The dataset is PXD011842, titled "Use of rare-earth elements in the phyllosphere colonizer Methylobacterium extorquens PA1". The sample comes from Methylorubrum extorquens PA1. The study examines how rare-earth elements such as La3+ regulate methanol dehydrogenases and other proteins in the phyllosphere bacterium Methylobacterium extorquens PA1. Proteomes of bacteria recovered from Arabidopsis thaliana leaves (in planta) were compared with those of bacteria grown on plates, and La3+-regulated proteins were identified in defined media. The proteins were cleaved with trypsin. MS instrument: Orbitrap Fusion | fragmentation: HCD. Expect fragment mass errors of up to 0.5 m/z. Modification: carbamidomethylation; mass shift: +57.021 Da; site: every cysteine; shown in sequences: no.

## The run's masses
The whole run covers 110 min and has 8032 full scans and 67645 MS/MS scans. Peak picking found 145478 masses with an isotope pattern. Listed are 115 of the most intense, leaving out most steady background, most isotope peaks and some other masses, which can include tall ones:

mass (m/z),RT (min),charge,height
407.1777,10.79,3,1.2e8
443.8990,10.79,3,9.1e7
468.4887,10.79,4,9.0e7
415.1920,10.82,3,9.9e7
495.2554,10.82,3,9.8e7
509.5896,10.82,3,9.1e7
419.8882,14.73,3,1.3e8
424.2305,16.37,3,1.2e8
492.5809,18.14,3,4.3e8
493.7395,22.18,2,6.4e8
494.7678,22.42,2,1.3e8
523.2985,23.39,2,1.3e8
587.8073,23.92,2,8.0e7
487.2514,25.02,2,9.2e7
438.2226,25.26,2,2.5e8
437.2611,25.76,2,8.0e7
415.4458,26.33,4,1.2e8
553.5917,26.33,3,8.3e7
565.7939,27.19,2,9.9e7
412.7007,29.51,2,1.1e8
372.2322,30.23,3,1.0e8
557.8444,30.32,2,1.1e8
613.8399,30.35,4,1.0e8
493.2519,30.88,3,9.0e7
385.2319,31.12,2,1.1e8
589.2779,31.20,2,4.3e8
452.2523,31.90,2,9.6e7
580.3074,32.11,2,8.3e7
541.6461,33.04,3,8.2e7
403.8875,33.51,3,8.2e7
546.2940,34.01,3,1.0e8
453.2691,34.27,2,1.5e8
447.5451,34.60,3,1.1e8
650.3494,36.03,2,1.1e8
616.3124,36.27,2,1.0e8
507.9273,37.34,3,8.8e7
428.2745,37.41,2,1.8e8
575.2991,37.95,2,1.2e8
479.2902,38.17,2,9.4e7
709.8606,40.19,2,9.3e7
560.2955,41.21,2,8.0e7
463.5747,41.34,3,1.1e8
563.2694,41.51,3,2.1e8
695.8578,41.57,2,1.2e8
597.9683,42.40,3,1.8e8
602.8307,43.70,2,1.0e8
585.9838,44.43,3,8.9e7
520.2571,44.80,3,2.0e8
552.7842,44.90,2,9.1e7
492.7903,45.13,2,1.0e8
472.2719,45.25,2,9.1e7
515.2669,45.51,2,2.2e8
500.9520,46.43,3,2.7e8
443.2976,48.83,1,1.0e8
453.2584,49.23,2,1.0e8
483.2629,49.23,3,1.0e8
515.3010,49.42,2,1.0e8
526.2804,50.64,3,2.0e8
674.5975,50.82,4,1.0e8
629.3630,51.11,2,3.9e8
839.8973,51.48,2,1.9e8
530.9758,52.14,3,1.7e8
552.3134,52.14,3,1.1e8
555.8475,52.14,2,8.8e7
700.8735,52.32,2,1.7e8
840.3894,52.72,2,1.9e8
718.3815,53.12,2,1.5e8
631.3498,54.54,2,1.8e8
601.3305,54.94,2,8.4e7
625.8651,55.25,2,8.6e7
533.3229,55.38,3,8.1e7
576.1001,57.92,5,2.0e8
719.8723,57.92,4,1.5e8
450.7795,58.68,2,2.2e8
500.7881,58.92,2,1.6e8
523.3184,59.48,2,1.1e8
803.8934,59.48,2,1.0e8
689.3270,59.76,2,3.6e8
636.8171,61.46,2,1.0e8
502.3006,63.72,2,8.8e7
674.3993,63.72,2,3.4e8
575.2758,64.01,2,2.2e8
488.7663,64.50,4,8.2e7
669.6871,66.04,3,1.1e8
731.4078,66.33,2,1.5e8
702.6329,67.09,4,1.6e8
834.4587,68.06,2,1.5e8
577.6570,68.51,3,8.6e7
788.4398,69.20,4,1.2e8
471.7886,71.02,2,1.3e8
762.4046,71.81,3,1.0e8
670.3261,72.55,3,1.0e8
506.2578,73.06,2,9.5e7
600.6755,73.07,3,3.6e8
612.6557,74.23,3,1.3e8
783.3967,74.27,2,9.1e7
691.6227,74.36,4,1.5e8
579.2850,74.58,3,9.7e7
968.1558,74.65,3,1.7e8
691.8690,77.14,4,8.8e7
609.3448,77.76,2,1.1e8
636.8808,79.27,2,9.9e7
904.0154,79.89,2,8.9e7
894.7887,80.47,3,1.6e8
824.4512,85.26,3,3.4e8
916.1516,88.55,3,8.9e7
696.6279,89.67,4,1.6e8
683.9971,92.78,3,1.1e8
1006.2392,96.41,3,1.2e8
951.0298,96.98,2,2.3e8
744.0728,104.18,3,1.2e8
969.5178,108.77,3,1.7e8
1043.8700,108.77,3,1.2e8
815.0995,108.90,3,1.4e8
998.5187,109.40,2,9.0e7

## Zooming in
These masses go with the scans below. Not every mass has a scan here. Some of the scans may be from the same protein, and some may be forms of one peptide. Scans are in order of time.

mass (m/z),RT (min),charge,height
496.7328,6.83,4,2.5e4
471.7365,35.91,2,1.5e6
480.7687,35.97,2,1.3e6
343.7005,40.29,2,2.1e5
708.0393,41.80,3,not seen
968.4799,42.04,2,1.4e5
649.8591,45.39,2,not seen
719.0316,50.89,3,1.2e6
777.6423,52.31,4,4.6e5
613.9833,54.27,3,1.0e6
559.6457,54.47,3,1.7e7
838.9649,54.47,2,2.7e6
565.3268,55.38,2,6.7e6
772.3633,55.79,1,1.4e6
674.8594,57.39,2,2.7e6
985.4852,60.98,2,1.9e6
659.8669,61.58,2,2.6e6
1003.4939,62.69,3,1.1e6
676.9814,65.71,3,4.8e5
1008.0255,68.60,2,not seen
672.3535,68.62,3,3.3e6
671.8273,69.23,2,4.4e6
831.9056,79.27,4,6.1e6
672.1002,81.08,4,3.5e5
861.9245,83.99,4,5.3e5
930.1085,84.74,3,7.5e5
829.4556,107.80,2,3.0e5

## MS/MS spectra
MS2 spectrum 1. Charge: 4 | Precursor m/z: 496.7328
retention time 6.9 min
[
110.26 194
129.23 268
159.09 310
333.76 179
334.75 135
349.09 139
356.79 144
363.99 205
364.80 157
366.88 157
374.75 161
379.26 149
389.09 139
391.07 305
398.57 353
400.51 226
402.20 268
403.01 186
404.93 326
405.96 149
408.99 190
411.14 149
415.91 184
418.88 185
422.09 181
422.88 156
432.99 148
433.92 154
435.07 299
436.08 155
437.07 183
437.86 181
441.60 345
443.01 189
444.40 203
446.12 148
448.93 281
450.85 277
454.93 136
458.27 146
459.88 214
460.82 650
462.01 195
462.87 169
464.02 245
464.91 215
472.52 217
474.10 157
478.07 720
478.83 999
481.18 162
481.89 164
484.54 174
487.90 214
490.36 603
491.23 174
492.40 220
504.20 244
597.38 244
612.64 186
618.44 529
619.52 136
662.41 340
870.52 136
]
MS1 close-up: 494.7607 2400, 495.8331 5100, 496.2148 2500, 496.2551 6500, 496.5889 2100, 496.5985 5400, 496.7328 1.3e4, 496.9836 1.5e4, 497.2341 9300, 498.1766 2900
Peak identities:
  490.36 y5+
  662.41 y7+
  618.44 y17+++
  356.79 b6++
  400.51 b7++
  870.52 b8+
  597.38 b10++
  398.57 b10+++
  441.60 b11+++
  460.82 b12+++
  504.20 b4+ or b9++
  492.40 p-H2O++++
  110.26 immonium H
  159.09 immonium W
  491.23 y5+ M+1
Interpretation: MTDRHASAHWEGDGKTGK (98%)
From: OsmC family peroxiredoxin (BK022_12740, A0A1S1P070, Methylorubrum extorquens)

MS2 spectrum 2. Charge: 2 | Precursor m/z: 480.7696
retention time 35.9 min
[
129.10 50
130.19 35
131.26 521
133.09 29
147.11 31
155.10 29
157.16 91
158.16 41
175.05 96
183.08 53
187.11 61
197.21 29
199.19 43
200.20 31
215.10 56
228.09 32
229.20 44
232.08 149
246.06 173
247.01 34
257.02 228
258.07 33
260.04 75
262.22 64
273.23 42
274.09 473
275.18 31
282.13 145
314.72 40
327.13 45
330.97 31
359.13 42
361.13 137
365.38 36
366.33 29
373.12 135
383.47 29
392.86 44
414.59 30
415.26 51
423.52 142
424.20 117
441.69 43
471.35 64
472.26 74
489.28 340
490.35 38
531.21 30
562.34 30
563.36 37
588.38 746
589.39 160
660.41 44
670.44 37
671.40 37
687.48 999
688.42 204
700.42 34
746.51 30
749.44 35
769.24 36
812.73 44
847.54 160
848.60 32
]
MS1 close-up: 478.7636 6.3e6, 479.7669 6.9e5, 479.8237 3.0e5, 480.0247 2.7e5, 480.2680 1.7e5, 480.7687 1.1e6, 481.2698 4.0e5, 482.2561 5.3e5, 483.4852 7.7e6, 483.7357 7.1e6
Peak identities:
  175.05 y1+
  262.22 y2+
  361.13 y3+
  489.28 y4+
  588.38 y5+
  687.48 y6+
  847.54 y7+
  424.20 y7++
  274.09 b2+
  373.12 b3+
  157.16 y1-H2O+
  471.35 y4-H2O+
  670.44 y6-NH3+
  246.06 a2+
  490.35 y4+ M+1
  589.39 y5+ M+1
  688.42 y6+ M+1
  848.60 y7+ M+1
Interpretation: LCVVQVSR (99%)
From: Ribonuclease D (KEC54_14155, A0AAX3W990, Methylorubrum extorquens)

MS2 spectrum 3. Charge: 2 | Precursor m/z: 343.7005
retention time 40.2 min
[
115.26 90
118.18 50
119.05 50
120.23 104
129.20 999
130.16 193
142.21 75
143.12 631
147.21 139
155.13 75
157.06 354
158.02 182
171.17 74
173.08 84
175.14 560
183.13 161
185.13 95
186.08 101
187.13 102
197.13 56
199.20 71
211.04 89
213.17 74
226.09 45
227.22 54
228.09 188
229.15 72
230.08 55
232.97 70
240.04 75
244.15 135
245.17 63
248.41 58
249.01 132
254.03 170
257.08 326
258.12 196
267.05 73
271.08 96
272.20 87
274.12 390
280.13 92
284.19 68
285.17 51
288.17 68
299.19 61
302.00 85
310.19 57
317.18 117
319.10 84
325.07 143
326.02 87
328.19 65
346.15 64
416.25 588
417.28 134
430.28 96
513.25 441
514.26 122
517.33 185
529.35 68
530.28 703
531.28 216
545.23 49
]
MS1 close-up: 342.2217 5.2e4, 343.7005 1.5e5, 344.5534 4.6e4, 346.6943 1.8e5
Peak identities:
  175.14 y1+
  288.17 y2+
  416.25 y4+
  530.28 y5+
  157.06 b2+
  271.08 b3+
  328.19 b4+
  254.03 b3-NH3+
  310.19 b4-H2O+
  129.20 a2+
  417.28 y4+ M+1
  531.28 y5+ M+1
Interpretation: GVNGALR (70%)
From: Glutathione-dependent formaldehyde dehydrogenase (BK022_01795, A0A1S1P8P1, Methylorubrum extorquens), if the peptide is right

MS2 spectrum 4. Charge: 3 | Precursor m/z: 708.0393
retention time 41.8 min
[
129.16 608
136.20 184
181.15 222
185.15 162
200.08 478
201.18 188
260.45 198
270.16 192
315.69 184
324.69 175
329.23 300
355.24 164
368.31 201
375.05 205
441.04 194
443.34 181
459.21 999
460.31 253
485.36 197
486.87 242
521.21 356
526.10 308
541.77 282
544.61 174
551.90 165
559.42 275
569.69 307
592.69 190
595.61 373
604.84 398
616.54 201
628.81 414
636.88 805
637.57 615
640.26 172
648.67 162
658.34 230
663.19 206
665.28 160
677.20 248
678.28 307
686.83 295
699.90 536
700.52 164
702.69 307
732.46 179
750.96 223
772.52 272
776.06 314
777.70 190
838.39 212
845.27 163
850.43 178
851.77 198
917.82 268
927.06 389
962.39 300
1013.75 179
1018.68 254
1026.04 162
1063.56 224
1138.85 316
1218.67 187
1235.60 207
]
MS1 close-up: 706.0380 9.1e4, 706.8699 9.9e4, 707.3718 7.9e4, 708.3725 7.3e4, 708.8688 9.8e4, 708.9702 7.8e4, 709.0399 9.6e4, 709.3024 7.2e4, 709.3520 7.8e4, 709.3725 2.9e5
Peak identities:
  324.69 y5++
  850.43 y7+
  526.10 y9++
  569.69 y10++
  604.84 y11++
  776.06 y14++
  962.39 y18++
  1026.04 y19++
  200.08 b2+
  136.20 b3++
  459.21 b5+
  700.52 b7+
  636.88 b13++
  129.16 y1-H2O+
  355.24 b4-NH3+
  460.31 b5+ M+1
Interpretation: AKATSIQVDASTVSDPEKFK (99%)
From: LemA family protein (BK022_00730, A0A1S1P5F0, Methylorubrum extorquens)

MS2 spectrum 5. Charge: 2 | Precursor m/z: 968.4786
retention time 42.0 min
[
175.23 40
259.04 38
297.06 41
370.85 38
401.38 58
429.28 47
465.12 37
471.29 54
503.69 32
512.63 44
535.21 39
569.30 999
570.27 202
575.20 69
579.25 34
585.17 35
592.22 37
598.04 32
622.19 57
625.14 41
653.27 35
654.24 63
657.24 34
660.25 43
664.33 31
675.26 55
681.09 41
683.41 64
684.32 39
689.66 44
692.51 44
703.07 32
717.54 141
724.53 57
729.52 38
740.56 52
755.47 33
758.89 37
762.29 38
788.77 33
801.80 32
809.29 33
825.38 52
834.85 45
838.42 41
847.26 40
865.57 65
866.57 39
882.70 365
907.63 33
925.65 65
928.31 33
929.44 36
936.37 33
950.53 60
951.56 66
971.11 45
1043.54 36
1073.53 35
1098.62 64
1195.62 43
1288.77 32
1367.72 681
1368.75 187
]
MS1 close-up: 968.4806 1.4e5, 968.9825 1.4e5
Peak identities:
  175.23 y1+
  401.38 y3+
  569.30 y5+
  838.42 y8+
  717.54 y13++
  882.70 y17++
  1098.62 b11+
  1195.62 b12+
  1367.72 b14+
  683.41 b8-H2O+
  570.27 y5+ M+1
  1368.75 b14+ M+1
Interpretation: GDGSADVVQIRPGDPAPER (90%)
From: Ribonuclease D (KEC54_14155, A0AAX3W990, Methylorubrum extorquens)

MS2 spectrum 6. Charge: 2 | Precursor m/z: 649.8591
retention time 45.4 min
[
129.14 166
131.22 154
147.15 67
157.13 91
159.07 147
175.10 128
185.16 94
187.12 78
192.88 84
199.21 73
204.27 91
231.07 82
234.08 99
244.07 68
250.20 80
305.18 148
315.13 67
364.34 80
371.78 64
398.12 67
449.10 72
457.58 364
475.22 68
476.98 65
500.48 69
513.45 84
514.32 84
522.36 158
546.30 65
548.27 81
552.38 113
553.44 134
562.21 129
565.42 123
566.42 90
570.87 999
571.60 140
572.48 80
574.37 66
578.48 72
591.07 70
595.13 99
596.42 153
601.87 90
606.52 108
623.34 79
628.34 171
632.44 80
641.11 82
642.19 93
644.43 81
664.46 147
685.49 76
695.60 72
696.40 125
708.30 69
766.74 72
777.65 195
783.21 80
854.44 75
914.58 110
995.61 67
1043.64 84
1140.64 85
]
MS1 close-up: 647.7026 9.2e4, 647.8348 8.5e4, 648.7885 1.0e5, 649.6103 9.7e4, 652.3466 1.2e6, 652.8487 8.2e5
Peak identities:
  147.15 y1+
  204.27 y2+
  305.18 y3+
  565.42 y5+
  664.46 y6+
  777.65 y7+
  914.58 y8+
  457.58 y8++
  1043.64 y9+
  1140.64 y10+
  570.87 y10++
  606.52 y11++
  159.07 b2+
  522.36 b5+
  129.14 y1-H2O+
  187.12 y2-NH3+
  131.22 a2+
  548.27 y5-NH3+ or b10++
  641.11 p-H2O++
Interpretation: SAPEHLVFITGK (99%)
From: Pterin-binding domain-containing protein (Q8GEL0, Methylorubrum extorquens)

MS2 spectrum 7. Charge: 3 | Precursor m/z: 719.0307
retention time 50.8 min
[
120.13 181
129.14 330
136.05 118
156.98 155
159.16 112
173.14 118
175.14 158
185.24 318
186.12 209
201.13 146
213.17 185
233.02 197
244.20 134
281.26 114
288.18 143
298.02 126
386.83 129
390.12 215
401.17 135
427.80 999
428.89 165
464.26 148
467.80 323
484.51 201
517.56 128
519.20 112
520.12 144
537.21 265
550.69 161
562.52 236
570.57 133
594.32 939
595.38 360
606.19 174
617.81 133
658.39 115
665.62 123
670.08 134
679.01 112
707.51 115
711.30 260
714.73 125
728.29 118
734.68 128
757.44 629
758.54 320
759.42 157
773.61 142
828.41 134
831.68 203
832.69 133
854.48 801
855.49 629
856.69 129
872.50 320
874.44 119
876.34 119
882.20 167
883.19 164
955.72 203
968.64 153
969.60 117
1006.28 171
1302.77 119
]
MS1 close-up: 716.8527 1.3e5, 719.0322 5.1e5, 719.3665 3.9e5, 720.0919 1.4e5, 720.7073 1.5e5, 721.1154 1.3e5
Peak identities:
  175.14 y1+
  390.12 y3+
  537.21 y4+
  594.32 y5+
  757.44 y6+
  854.48 y7+
  427.80 y7++
  201.13 b4++
  872.50 b9+
  281.26 b3-H2O+
  874.44 b17-H2O++
  120.13 immonium F
  136.05 immonium Y
  595.38 y5+ M+1
  758.54 y6+ M+1
Interpretation: GKITTQSGVLSDNPYGFNTR (99%)
From: OsmC family peroxiredoxin (BK022_12740, A0A1S1P070, Methylorubrum extorquens)

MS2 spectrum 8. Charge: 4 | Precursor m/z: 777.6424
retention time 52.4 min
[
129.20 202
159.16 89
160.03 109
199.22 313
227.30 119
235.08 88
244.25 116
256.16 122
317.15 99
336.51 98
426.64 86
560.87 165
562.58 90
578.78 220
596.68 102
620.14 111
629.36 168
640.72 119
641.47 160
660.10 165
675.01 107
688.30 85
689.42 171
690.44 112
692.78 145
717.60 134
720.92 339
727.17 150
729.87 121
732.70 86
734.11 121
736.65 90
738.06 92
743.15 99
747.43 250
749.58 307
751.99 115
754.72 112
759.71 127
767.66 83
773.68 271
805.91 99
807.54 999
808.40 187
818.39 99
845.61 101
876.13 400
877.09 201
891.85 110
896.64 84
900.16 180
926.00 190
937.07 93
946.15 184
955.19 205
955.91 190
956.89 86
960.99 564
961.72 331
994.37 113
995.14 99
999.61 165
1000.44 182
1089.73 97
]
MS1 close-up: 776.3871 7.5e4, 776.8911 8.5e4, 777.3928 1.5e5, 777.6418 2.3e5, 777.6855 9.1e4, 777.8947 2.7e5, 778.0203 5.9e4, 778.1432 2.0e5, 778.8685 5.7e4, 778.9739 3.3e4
Peak identities: none made
Interpretation: unknown

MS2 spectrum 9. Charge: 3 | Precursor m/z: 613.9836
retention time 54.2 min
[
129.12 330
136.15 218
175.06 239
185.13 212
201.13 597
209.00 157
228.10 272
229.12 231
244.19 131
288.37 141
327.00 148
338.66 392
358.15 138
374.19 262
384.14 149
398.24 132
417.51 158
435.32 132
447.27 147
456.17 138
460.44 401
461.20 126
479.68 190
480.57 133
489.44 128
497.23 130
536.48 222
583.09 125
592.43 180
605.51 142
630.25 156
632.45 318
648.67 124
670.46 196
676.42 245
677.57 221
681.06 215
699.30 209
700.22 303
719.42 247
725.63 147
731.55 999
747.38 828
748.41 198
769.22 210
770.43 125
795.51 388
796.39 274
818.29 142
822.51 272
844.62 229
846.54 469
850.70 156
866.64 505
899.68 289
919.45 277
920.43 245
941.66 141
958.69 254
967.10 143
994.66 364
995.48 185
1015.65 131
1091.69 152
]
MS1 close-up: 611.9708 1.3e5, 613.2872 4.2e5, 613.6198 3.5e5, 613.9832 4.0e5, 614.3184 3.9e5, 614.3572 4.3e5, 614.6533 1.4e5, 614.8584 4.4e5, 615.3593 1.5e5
Peak identities:
  175.06 y1+
  288.37 y2+
  632.45 y5+
  795.51 y6+
  398.24 y6++
  866.64 y7+
  994.66 y8+
  583.09 y10++
  435.32 b3+
  676.42 b5+
  338.66 b5++
  747.38 b6+
  374.19 b6++
  846.54 b7+
  129.12 a1+
  244.19 a2+
  136.15 immonium Y
  748.41 b6+ M+1
  995.48 y8+ M+1
Interpretation: RDYIQAVQAYNTEIR (99%)
From: LemA family protein (BK022_00730, A0A1S1P5F0, Methylorubrum extorquens)

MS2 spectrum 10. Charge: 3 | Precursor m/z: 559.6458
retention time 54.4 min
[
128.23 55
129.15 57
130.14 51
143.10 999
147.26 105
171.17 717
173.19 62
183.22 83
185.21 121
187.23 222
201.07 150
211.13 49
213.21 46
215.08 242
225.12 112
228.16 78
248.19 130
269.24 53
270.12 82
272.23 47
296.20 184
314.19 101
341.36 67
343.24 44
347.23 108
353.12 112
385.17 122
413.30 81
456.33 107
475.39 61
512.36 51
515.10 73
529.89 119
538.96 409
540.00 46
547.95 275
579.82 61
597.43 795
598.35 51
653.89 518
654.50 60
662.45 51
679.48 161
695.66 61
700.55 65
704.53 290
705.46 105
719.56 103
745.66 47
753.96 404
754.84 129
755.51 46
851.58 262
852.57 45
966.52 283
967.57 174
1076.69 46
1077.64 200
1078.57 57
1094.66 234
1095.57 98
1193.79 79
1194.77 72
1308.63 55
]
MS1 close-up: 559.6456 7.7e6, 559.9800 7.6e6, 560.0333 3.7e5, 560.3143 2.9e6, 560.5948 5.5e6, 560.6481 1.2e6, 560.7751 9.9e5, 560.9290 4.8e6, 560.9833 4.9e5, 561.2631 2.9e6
Peak identities:
  147.26 y1+
  248.19 y2+
  347.23 y3+
  475.39 y4+
  679.48 y6+
  851.58 y8+
  966.52 y9+
  1094.66 y10+
  547.95 y10++
  1193.79 y11+
  597.43 y11++
  653.89 y12++
  704.53 y13++
  753.96 y14++
  171.17 b2+
  270.12 b3+
  129.15 y1-H2O+
  662.45 y6-NH3+
  1076.69 y10-H2O+
  538.96 y10-H2O++
  143.10 a2+
  343.24 a4+
  456.33 a5+
  852.57 y8+ M+1
  967.57 y9+ M+1
  1095.57 y10+ M+1
  1194.77 y11+ M+1
Interpretation: AVVTLVQDGDGFKVTK (99%)
From: OsmC family peroxiredoxin (BK022_12740, A0A1S1P070, Methylorubrum extorquens)

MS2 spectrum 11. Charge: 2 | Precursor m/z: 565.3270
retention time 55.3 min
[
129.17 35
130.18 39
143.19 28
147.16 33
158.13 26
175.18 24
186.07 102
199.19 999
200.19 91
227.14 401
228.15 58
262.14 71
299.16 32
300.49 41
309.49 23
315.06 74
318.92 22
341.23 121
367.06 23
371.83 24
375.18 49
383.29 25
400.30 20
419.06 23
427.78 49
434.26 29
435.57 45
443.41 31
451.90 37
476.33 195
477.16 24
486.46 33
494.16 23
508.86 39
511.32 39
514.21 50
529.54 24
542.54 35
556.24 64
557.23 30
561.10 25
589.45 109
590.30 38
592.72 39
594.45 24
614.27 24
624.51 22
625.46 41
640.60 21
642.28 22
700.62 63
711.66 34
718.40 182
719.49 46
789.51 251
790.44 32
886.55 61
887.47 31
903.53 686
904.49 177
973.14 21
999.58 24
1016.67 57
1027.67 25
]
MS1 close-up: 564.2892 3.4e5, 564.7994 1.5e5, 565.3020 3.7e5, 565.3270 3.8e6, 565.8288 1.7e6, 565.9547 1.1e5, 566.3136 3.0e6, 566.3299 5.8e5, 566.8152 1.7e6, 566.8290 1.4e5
Peak identities:
  147.16 y1+
  262.14 y2+
  375.18 y3+
  476.33 y4+
  589.45 y5+
  718.40 y6+
  789.51 y7+
  903.53 y8+
  1016.67 y9+
  508.86 y9++
  227.14 b2+
  341.23 b3+
  129.17 y1-H2O+
  130.18 y1-NH3+
  886.55 y8-NH3+
  999.58 y9-NH3+
  199.19 a2+
  477.16 y4+ M+1
  590.30 y5+ M+1
  719.49 y6+ M+1
  790.44 y7+ M+1
  887.47 y8-NH3+ M+1
  904.49 y8+ M+1
Interpretation: LLNAEITLDK (99%)
From: OsmC family peroxiredoxin (BK022_12740, A0A1S1P070, Methylorubrum extorquens)

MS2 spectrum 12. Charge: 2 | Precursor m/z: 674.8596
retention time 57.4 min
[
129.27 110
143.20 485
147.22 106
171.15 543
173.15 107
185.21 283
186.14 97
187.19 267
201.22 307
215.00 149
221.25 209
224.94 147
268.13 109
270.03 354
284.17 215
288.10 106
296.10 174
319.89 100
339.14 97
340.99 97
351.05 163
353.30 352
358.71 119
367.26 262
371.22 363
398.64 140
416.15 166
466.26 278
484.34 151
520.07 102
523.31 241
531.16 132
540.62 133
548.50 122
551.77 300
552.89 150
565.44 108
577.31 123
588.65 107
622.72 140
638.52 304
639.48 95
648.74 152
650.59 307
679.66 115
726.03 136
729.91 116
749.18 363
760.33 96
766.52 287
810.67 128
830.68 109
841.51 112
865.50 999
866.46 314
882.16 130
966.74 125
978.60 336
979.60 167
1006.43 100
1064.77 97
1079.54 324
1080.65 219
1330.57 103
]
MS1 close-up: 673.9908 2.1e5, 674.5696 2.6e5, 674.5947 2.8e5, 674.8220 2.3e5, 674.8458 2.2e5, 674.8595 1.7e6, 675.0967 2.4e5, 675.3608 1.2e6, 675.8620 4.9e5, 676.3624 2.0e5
Relative to scan 10, the neutral mass is about 328.21 Da lighter. Shared peaks include scan 10's b2+, b3+ and y1+. Shifted by that mass, divided by the ion's charge: scan 10's y8+ to 523.31 (y5+ here), y9+ to 638.52 (y6+ here), y10+ to 766.52 (y7+ here), y11+ to 865.50 (y8+ here), y13++ to 540.62 (y10++ here).
Peak identities:
  147.22 y1+
  466.26 y4+
  523.31 y5+
  638.52 y6+
  319.89 y6++
  766.52 y7+
  865.50 y8+
  978.60 y9+
  1079.54 y10+
  540.62 y10++
  171.15 b2+
  270.03 b3+
  371.22 b4+
  484.34 b5+
  353.30 b4-H2O+
  565.44 b6-H2O+
  143.20 a2+
  639.48 y6+ M+1
  866.46 y8+ M+1
  979.60 y9+ M+1
  1080.65 y10+ M+1
Interpretation: AVVTLVQDGDGFK (99%)
From: OsmC family peroxiredoxin (BK022_12740, A0A1S1P070, Methylorubrum extorquens)

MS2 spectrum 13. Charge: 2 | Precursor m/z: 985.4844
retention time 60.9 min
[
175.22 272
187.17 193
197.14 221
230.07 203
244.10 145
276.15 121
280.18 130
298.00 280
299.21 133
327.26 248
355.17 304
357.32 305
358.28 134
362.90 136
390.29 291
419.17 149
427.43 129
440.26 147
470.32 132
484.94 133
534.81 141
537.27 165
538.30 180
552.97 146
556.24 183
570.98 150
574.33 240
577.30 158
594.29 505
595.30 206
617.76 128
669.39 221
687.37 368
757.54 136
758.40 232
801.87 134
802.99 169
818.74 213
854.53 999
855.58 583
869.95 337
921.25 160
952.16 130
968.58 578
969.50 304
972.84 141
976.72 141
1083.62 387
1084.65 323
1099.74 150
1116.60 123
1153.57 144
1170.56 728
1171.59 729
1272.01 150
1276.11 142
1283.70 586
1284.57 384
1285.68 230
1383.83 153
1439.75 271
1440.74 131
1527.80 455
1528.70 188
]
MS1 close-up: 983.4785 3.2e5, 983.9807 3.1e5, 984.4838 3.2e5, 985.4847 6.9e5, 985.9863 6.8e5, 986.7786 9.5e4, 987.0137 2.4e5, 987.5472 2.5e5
Compared with scan 7, this peptide measures about 185.12 Da lighter. Recurring here: scan 7's y1+, y3+, y4+, y5+, y6+ and y7+. Shifted by that mass: that scan's b9+ to 687.37 (b7+ here).
Peak identities:
  175.22 y1+
  276.15 y2+
  390.29 y3+
  537.27 y4+
  594.29 y5+
  757.54 y6+
  854.53 y7+
  968.58 y8+
  1083.62 y9+
  1170.56 y10+
  1283.70 y11+
  1439.75 y13+
  687.37 b7+
  1116.60 b11+
  1153.57 y10-NH3+
  197.14 b2-H2O+
  427.43 b4-NH3+
  669.39 b7-H2O+
  187.17 a2+
  976.72 p-H2O++
  595.30 y5+ M+1
  855.58 y7+ M+1
  969.50 y8+ M+1
  1084.65 y9+ M+1
  1284.57 y11+ M+1
  1440.74 y13+ M+1
Interpretation: ITTQSGVLSDNPYGFNTR (99%)
From: OsmC family peroxiredoxin (BK022_12740, A0A1S1P070, Methylorubrum extorquens)

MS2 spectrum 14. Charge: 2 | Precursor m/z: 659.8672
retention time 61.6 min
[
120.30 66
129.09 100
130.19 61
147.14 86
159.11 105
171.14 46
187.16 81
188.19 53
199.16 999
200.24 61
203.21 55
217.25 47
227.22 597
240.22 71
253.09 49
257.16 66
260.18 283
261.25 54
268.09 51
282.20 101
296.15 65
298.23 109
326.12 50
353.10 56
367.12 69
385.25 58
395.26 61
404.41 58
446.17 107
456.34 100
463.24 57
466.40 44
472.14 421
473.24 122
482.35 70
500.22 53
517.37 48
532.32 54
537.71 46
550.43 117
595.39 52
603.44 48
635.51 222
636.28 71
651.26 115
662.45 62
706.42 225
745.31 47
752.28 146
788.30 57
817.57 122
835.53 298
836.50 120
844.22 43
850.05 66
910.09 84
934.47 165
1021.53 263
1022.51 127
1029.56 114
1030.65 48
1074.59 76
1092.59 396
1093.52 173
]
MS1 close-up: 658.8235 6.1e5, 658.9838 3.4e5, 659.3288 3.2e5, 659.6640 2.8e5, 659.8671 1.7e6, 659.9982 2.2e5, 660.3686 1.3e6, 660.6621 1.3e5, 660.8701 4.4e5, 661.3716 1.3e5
Peak identities:
  147.14 y1+
  260.18 y2+
  472.14 y4+
  635.51 y5+
  706.42 y6+
  835.53 y7+
  934.47 y8+
  1021.53 y9+
  1092.59 y10+
  603.44 y11++
  227.22 b2+
  298.23 b3+
  385.25 b4+
  129.09 y1-H2O+
  1074.59 y10-H2O+
  466.40 b5-H2O+
  595.39 b6-H2O+
  199.16 a2+
  456.34 a5+
  473.24 y4+ M+1
  836.50 y7+ M+1
  1022.51 y9+ M+1
  1093.52 y10+ M+1
Interpretation: LLASVEAYPDLK (99%)
From: LemA family protein (BK022_00730, A0A1S1P5F0, Methylorubrum extorquens)

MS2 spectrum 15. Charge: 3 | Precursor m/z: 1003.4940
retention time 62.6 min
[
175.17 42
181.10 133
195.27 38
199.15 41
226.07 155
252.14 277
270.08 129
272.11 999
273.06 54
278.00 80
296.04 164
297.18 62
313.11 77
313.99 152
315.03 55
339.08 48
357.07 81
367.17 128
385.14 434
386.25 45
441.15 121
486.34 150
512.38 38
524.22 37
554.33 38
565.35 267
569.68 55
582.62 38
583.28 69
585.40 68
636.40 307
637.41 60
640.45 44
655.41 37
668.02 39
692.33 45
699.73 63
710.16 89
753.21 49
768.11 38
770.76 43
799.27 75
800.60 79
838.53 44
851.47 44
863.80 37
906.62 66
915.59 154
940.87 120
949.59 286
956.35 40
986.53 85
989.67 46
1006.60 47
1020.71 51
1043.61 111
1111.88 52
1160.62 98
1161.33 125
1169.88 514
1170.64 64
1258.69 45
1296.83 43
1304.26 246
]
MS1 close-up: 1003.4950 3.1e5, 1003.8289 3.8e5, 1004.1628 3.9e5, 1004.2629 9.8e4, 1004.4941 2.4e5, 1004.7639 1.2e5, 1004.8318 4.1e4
Peak identities: none made
Interpretation: not identified

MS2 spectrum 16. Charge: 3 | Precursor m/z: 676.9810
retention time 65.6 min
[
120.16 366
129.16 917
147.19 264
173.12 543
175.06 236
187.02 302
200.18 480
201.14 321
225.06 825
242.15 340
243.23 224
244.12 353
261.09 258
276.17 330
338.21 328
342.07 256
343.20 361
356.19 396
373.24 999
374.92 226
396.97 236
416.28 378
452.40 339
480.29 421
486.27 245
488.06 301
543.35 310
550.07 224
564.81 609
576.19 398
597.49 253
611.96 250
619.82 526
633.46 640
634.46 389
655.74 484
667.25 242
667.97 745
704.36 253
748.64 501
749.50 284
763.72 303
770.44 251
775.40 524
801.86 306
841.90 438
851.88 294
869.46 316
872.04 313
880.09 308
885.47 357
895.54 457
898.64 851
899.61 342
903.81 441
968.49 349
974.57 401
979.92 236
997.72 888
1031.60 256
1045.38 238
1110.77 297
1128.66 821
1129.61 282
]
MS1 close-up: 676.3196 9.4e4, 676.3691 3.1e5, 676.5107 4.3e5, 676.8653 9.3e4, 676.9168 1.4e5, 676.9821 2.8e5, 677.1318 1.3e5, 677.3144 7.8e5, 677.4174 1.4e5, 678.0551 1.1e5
Peak identities:
  175.06 y1+
  276.17 y2+
  373.24 y3+
  486.27 y4+
  633.46 y5+
  748.64 y6+
  374.92 y6++
  895.54 y7+
  187.02 b2+
  343.20 b3+
  704.36 b6+
  775.40 b7+
  452.40 b8++
  974.57 b9+
  488.06 b9++
  120.16 immonium F
  749.50 y6+ M+1
Interpretation: EGRTEMAQACFDFLPTR (99%)
From: Ribonuclease D (KEC54_14155, A0AAX3W990, Methylorubrum extorquens)

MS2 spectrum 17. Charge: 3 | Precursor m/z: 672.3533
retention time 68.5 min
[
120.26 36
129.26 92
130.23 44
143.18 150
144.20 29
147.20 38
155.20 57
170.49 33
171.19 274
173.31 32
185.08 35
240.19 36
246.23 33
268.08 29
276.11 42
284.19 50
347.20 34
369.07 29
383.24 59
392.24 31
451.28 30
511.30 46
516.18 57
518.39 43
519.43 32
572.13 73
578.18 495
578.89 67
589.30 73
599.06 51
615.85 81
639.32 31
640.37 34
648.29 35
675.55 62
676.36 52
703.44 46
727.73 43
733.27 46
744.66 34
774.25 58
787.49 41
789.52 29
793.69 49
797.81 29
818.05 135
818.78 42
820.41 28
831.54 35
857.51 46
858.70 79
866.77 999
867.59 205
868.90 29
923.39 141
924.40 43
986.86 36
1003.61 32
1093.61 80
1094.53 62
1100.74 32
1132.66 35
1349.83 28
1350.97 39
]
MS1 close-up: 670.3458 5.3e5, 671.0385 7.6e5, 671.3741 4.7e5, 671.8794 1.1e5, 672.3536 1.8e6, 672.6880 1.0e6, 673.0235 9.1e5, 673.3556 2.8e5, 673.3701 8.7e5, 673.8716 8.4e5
Peak identities:
  147.20 y1+
  276.11 y2+
  347.20 y3+
  518.39 y5+
  589.30 y6+
  831.54 y8+
  1093.61 y10+
  1349.83 y13+
  675.55 y13++
  789.52 y15++
  818.05 y16++
  866.77 y17++
  578.18 y17+++
  923.39 y18++
  615.85 y18+++
  171.19 b2+
  284.19 b3+
  129.26 y1-H2O+
  143.18 a2+
  120.26 immonium F
  1094.53 y10+ M+1
Interpretation: AVIPGIDGAKFDELAGNAEK (99%)
From: a variant or close relative of OsmC family peroxiredoxin (BK022_12740, A0A1S1P070, Methylorubrum extorquens)

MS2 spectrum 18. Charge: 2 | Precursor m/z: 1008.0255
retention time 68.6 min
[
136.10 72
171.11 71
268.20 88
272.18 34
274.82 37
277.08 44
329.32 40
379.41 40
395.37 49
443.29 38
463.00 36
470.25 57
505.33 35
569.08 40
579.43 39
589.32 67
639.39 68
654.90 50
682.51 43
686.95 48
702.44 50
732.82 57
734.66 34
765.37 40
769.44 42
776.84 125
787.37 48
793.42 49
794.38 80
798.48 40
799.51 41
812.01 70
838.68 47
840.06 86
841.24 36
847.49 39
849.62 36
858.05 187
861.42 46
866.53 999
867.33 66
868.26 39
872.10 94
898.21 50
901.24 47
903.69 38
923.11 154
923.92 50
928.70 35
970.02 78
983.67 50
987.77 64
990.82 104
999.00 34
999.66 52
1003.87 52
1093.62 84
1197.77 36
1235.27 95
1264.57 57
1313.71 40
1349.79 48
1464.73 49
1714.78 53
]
The same neutral mass as scan 17, at another charge and at about the same time. Recurring here: that scan's b2+, y6+, y10+, y13+, y17++ and y18++.
Peak identities:
  589.32 y6+
  702.44 y7+
  1093.62 y10+
  1349.79 y13+
  1464.73 y14+
  732.82 y14++
  866.53 y17++
  923.11 y18++
  171.11 b2+
  794.38 b9+
  1313.71 b13+
  329.32 y3-H2O+
  443.29 y4-H2O+
  1714.78 y17-NH3+
  999.00 p-H2O++
Interpretation: AVIPGIDGAKFDELAGNAEK (90%)
From: a variant or close relative of OsmC family peroxiredoxin (BK022_12740, A0A1S1P070, Methylorubrum extorquens)

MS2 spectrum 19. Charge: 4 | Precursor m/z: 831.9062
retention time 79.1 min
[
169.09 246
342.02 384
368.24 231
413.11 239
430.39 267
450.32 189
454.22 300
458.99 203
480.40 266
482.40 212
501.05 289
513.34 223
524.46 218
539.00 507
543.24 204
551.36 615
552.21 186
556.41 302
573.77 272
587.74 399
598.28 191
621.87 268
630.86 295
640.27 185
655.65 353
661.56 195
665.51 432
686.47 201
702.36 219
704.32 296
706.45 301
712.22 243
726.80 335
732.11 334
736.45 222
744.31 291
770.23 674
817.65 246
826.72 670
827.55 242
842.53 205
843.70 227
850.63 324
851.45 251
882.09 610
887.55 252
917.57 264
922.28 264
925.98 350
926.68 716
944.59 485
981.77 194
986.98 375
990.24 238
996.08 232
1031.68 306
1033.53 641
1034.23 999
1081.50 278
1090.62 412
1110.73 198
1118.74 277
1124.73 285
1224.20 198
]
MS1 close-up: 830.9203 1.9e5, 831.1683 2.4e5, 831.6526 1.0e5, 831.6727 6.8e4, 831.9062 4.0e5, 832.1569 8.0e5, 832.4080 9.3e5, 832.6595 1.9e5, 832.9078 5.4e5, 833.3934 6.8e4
Peak identities:
  454.22 y4+
  704.32 y6+
  458.99 y8++
  1031.68 y9+
  1118.74 y10+
  826.72 y15++
  551.36 y15+++
  925.98 y17++
  990.24 y18++
  1224.20 y24-H2O++
  817.65 y7+ or y15-H2O++
Interpretation: QQQSSDWGAGTLSQAQIDYAASDVLHLHAAR (99%)
From: Ribonuclease D (KEC54_14155, A0AAX3W990, Methylorubrum extorquens)

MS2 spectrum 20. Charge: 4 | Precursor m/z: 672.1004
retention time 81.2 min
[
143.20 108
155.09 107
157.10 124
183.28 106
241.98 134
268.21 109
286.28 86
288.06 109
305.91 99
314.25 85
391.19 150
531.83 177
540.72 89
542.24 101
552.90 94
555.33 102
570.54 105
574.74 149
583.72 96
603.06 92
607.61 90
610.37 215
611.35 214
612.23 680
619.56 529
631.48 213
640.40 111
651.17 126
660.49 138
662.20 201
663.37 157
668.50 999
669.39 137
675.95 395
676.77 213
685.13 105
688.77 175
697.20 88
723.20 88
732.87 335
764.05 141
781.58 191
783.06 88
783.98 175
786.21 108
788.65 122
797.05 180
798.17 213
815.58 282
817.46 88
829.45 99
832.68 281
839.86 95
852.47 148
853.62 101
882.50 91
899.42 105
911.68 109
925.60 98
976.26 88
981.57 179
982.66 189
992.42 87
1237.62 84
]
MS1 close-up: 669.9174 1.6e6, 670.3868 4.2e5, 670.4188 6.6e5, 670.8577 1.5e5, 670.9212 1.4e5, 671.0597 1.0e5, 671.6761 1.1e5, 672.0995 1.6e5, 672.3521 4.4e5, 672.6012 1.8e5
Peak identities:
  611.35 y5+
  668.50 y6+
  781.58 y7+
  852.47 y8+
  981.57 y9+
  798.17 y16++
  669.39 y6+ M+1
  853.62 y8+ M+1
Interpretation: AGLPGILGDCHASGTAIIEALGAEHVR (99%)
From: Phosphopentomutase (deoB, A9W427, Methylorubrum extorquens)

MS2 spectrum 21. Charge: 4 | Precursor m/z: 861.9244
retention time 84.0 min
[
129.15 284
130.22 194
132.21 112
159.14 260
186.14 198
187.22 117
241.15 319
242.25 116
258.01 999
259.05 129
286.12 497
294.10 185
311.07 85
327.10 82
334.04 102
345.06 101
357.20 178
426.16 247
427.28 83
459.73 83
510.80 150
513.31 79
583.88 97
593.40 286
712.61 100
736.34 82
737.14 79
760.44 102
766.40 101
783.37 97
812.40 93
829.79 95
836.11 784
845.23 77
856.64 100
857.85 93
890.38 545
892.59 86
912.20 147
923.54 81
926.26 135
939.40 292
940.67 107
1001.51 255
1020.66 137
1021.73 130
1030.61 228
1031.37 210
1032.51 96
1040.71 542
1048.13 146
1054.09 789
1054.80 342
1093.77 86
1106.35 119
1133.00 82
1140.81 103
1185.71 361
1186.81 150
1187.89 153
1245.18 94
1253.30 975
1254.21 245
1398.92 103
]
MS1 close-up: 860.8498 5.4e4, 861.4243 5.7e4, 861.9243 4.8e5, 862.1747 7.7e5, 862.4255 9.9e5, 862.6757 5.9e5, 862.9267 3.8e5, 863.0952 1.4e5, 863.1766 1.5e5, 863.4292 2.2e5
Peak identities:
  294.10 y2+
  1185.71 y11+
  593.40 y11++
  926.26 y17++
  1040.71 y19++
  1253.30 y23++
  836.11 y23+++
  890.38 y24+++
  939.40 y25+++
  1001.51 y26+++
  1054.09 y28+++
  286.12 b2+
  357.20 b3+
  426.16 b4-H2O+
  258.01 a2+
  159.14 immonium W
  427.28 b4-H2O+ M+1
  1186.81 y11+ M+1
Interpretation: WVASWFYPEAKPMETFTSTPGAERAPNVKF (99%)
From: LemA family protein (BK022_00730, A0A1S1P5F0, Methylorubrum extorquens)

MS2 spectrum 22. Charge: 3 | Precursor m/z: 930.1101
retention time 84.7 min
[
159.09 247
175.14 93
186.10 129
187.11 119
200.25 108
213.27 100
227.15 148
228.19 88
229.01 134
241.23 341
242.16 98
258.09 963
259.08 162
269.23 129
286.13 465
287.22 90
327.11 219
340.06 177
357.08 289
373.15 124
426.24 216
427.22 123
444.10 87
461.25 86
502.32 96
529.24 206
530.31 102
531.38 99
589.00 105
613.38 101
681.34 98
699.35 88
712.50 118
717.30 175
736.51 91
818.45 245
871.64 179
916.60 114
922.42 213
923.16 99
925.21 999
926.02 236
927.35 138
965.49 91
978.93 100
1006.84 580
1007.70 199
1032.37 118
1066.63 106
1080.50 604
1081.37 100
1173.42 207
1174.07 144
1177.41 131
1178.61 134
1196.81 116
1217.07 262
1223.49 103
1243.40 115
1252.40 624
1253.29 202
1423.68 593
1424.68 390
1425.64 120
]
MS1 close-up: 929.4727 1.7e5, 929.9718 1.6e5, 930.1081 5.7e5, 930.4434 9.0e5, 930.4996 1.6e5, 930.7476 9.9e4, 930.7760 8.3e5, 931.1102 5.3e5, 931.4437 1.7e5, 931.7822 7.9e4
Relative to scan 21, the neutral mass is about 656.36 Da lighter. Shared peaks include that scan's b2+ and b3+. Shifted by that mass, divided by the ion's charge: that scan's y11+ to 529.24 (y5+ here), y19++ to 712.50 (y13++ here), y23++ to 925.21 (y17++ here).
Peak identities:
  175.14 y1+
  529.24 y5+
  717.30 y7+
  818.45 y8+
  965.49 y9+
  1066.63 y10+
  1423.68 y13+
  712.50 y13++
  925.21 y17++
  1006.84 y18++
  1173.42 y20++
  1252.40 y22++
  286.13 b2+
  357.08 b3+
  444.10 b4+
  699.35 y7-H2O+
  426.24 b4-H2O+
  922.42 b7-H2O+
  258.09 a2+
  1080.50 y19++ or b18++
  159.09 immonium W
  1424.68 y13+ M+1
Interpretation: WVASWFYPEAKPMETFTSTPGAER (99%)
From: LemA family protein (BK022_00730, A0A1S1P5F0, Methylorubrum extorquens)

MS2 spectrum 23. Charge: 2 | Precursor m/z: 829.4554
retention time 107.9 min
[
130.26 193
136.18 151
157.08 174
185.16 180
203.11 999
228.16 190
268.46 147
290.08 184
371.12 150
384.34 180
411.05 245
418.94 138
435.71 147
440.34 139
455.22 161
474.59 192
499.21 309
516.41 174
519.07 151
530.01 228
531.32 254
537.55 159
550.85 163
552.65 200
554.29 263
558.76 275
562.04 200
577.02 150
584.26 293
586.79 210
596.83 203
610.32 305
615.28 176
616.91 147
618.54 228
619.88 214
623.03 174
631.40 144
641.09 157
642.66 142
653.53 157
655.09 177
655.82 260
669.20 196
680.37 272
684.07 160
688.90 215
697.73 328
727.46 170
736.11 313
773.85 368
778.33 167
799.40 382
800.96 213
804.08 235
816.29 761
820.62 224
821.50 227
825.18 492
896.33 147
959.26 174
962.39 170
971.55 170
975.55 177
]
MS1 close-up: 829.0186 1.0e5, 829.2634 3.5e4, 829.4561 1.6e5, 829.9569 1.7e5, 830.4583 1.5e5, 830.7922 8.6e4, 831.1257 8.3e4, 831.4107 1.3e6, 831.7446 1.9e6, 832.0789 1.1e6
Peak identities:
  203.11 y2+
  290.08 y3+
  157.08 b1+
  384.34 b3+
  455.22 b4+
  584.26 b5+
  680.37 b6-NH3+
  820.62 p-H2O++
Interpretation: (carb)-LLNAEITLDKTLSPS (90%)
From: OsmC family peroxiredoxin (BK022_12740, A0A1S1P070, Methylorubrum extorquens)

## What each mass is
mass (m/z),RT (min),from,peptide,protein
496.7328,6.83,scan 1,MTDRHASAHWEGDGKTGK,OsmC family peroxiredoxin (A0A1S1P070)
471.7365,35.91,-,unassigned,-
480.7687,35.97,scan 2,LCVVQVSR,Ribonuclease D (A0AAX3W990)
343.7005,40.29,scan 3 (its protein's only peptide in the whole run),GVNGALR (uncertain),"Glutathione-dependent formaldehyde dehydrogenase (A0A1S1P8P1), if the peptide is right (rests on one peptide)"
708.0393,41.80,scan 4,AKATSIQVDASTVSDPEKFK,LemA family protein (A0A1S1P5F0)
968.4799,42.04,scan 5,GDGSADVVQIRPGDPAPER,Ribonuclease D (A0AAX3W990)
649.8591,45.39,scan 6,SAPEHLVFITGK,Pterin-binding domain-containing protein (Q8GEL0)
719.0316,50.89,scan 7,GKITTQSGVLSDNPYGFNTR,OsmC family peroxiredoxin (A0A1S1P070)
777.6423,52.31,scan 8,unassigned,-
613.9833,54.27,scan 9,RDYIQAVQAYNTEIR,LemA family protein (A0A1S1P5F0)
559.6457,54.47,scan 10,AVVTLVQDGDGFKVTK,OsmC family peroxiredoxin (A0A1S1P070)
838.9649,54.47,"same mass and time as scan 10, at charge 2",AVVTLVQDGDGFKVTK,OsmC family peroxiredoxin (A0A1S1P070)
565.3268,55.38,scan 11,LLNAEITLDK,OsmC family peroxiredoxin (A0A1S1P070)
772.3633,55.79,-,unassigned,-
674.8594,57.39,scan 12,AVVTLVQDGDGFK,OsmC family peroxiredoxin (A0A1S1P070)
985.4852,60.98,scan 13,ITTQSGVLSDNPYGFNTR,OsmC family peroxiredoxin (A0A1S1P070)
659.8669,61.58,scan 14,LLASVEAYPDLK,LemA family protein (A0A1S1P5F0)
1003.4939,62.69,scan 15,unassigned,-
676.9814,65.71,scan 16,EGRTEMAQACFDFLPTR,Ribonuclease D (A0AAX3W990)
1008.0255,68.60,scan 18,AVIPGIDGAKFDELAGNAEK,a variant or close relative of OsmC family peroxiredoxin (A0A1S1P070)
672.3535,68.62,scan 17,AVIPGIDGAKFDELAGNAEK,a variant or close relative of OsmC family peroxiredoxin (A0A1S1P070)
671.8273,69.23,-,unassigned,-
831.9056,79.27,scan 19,QQQSSDWGAGTLSQAQIDYAASDVLHLHAAR,Ribonuclease D (A0AAX3W990)
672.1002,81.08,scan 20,AGLPGILGDCHASGTAIIEALGAEHVR,deoB
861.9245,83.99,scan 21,WVASWFYPEAKPMETFTSTPGAERAPNVKF,LemA family protein (A0A1S1P5F0)
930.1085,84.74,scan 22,WVASWFYPEAKPMETFTSTPGAER,LemA family protein (A0A1S1P5F0)
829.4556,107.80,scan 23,(carb)-LLNAEITLDKTLSPS,OsmC family peroxiredoxin (A0A1S1P070)

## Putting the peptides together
- Scans 1, 7, 10, 11, 12, 13, 17, 18 and 23: 8 peptides of OsmC family peroxiredoxin (BK022_12740, A0A1S1P070, Methylorubrum extorquens) or of its close relatives.
- Scans 2, 5, 16 and 19: 4 peptides of Ribonuclease D (KEC54_14155, A0AAX3W990, Methylorubrum extorquens). These scans cover residues 41-67, 136-166 and 176-192 of its 209 residues.
- Scans 4, 9, 14, 21 and 22: 5 peptides of LemA family protein (BK022_00730, A0A1S1P5F0, Methylorubrum extorquens). These scans cover residues 92-111, 127-138, 162-176 and 182-211 of its 211 residues.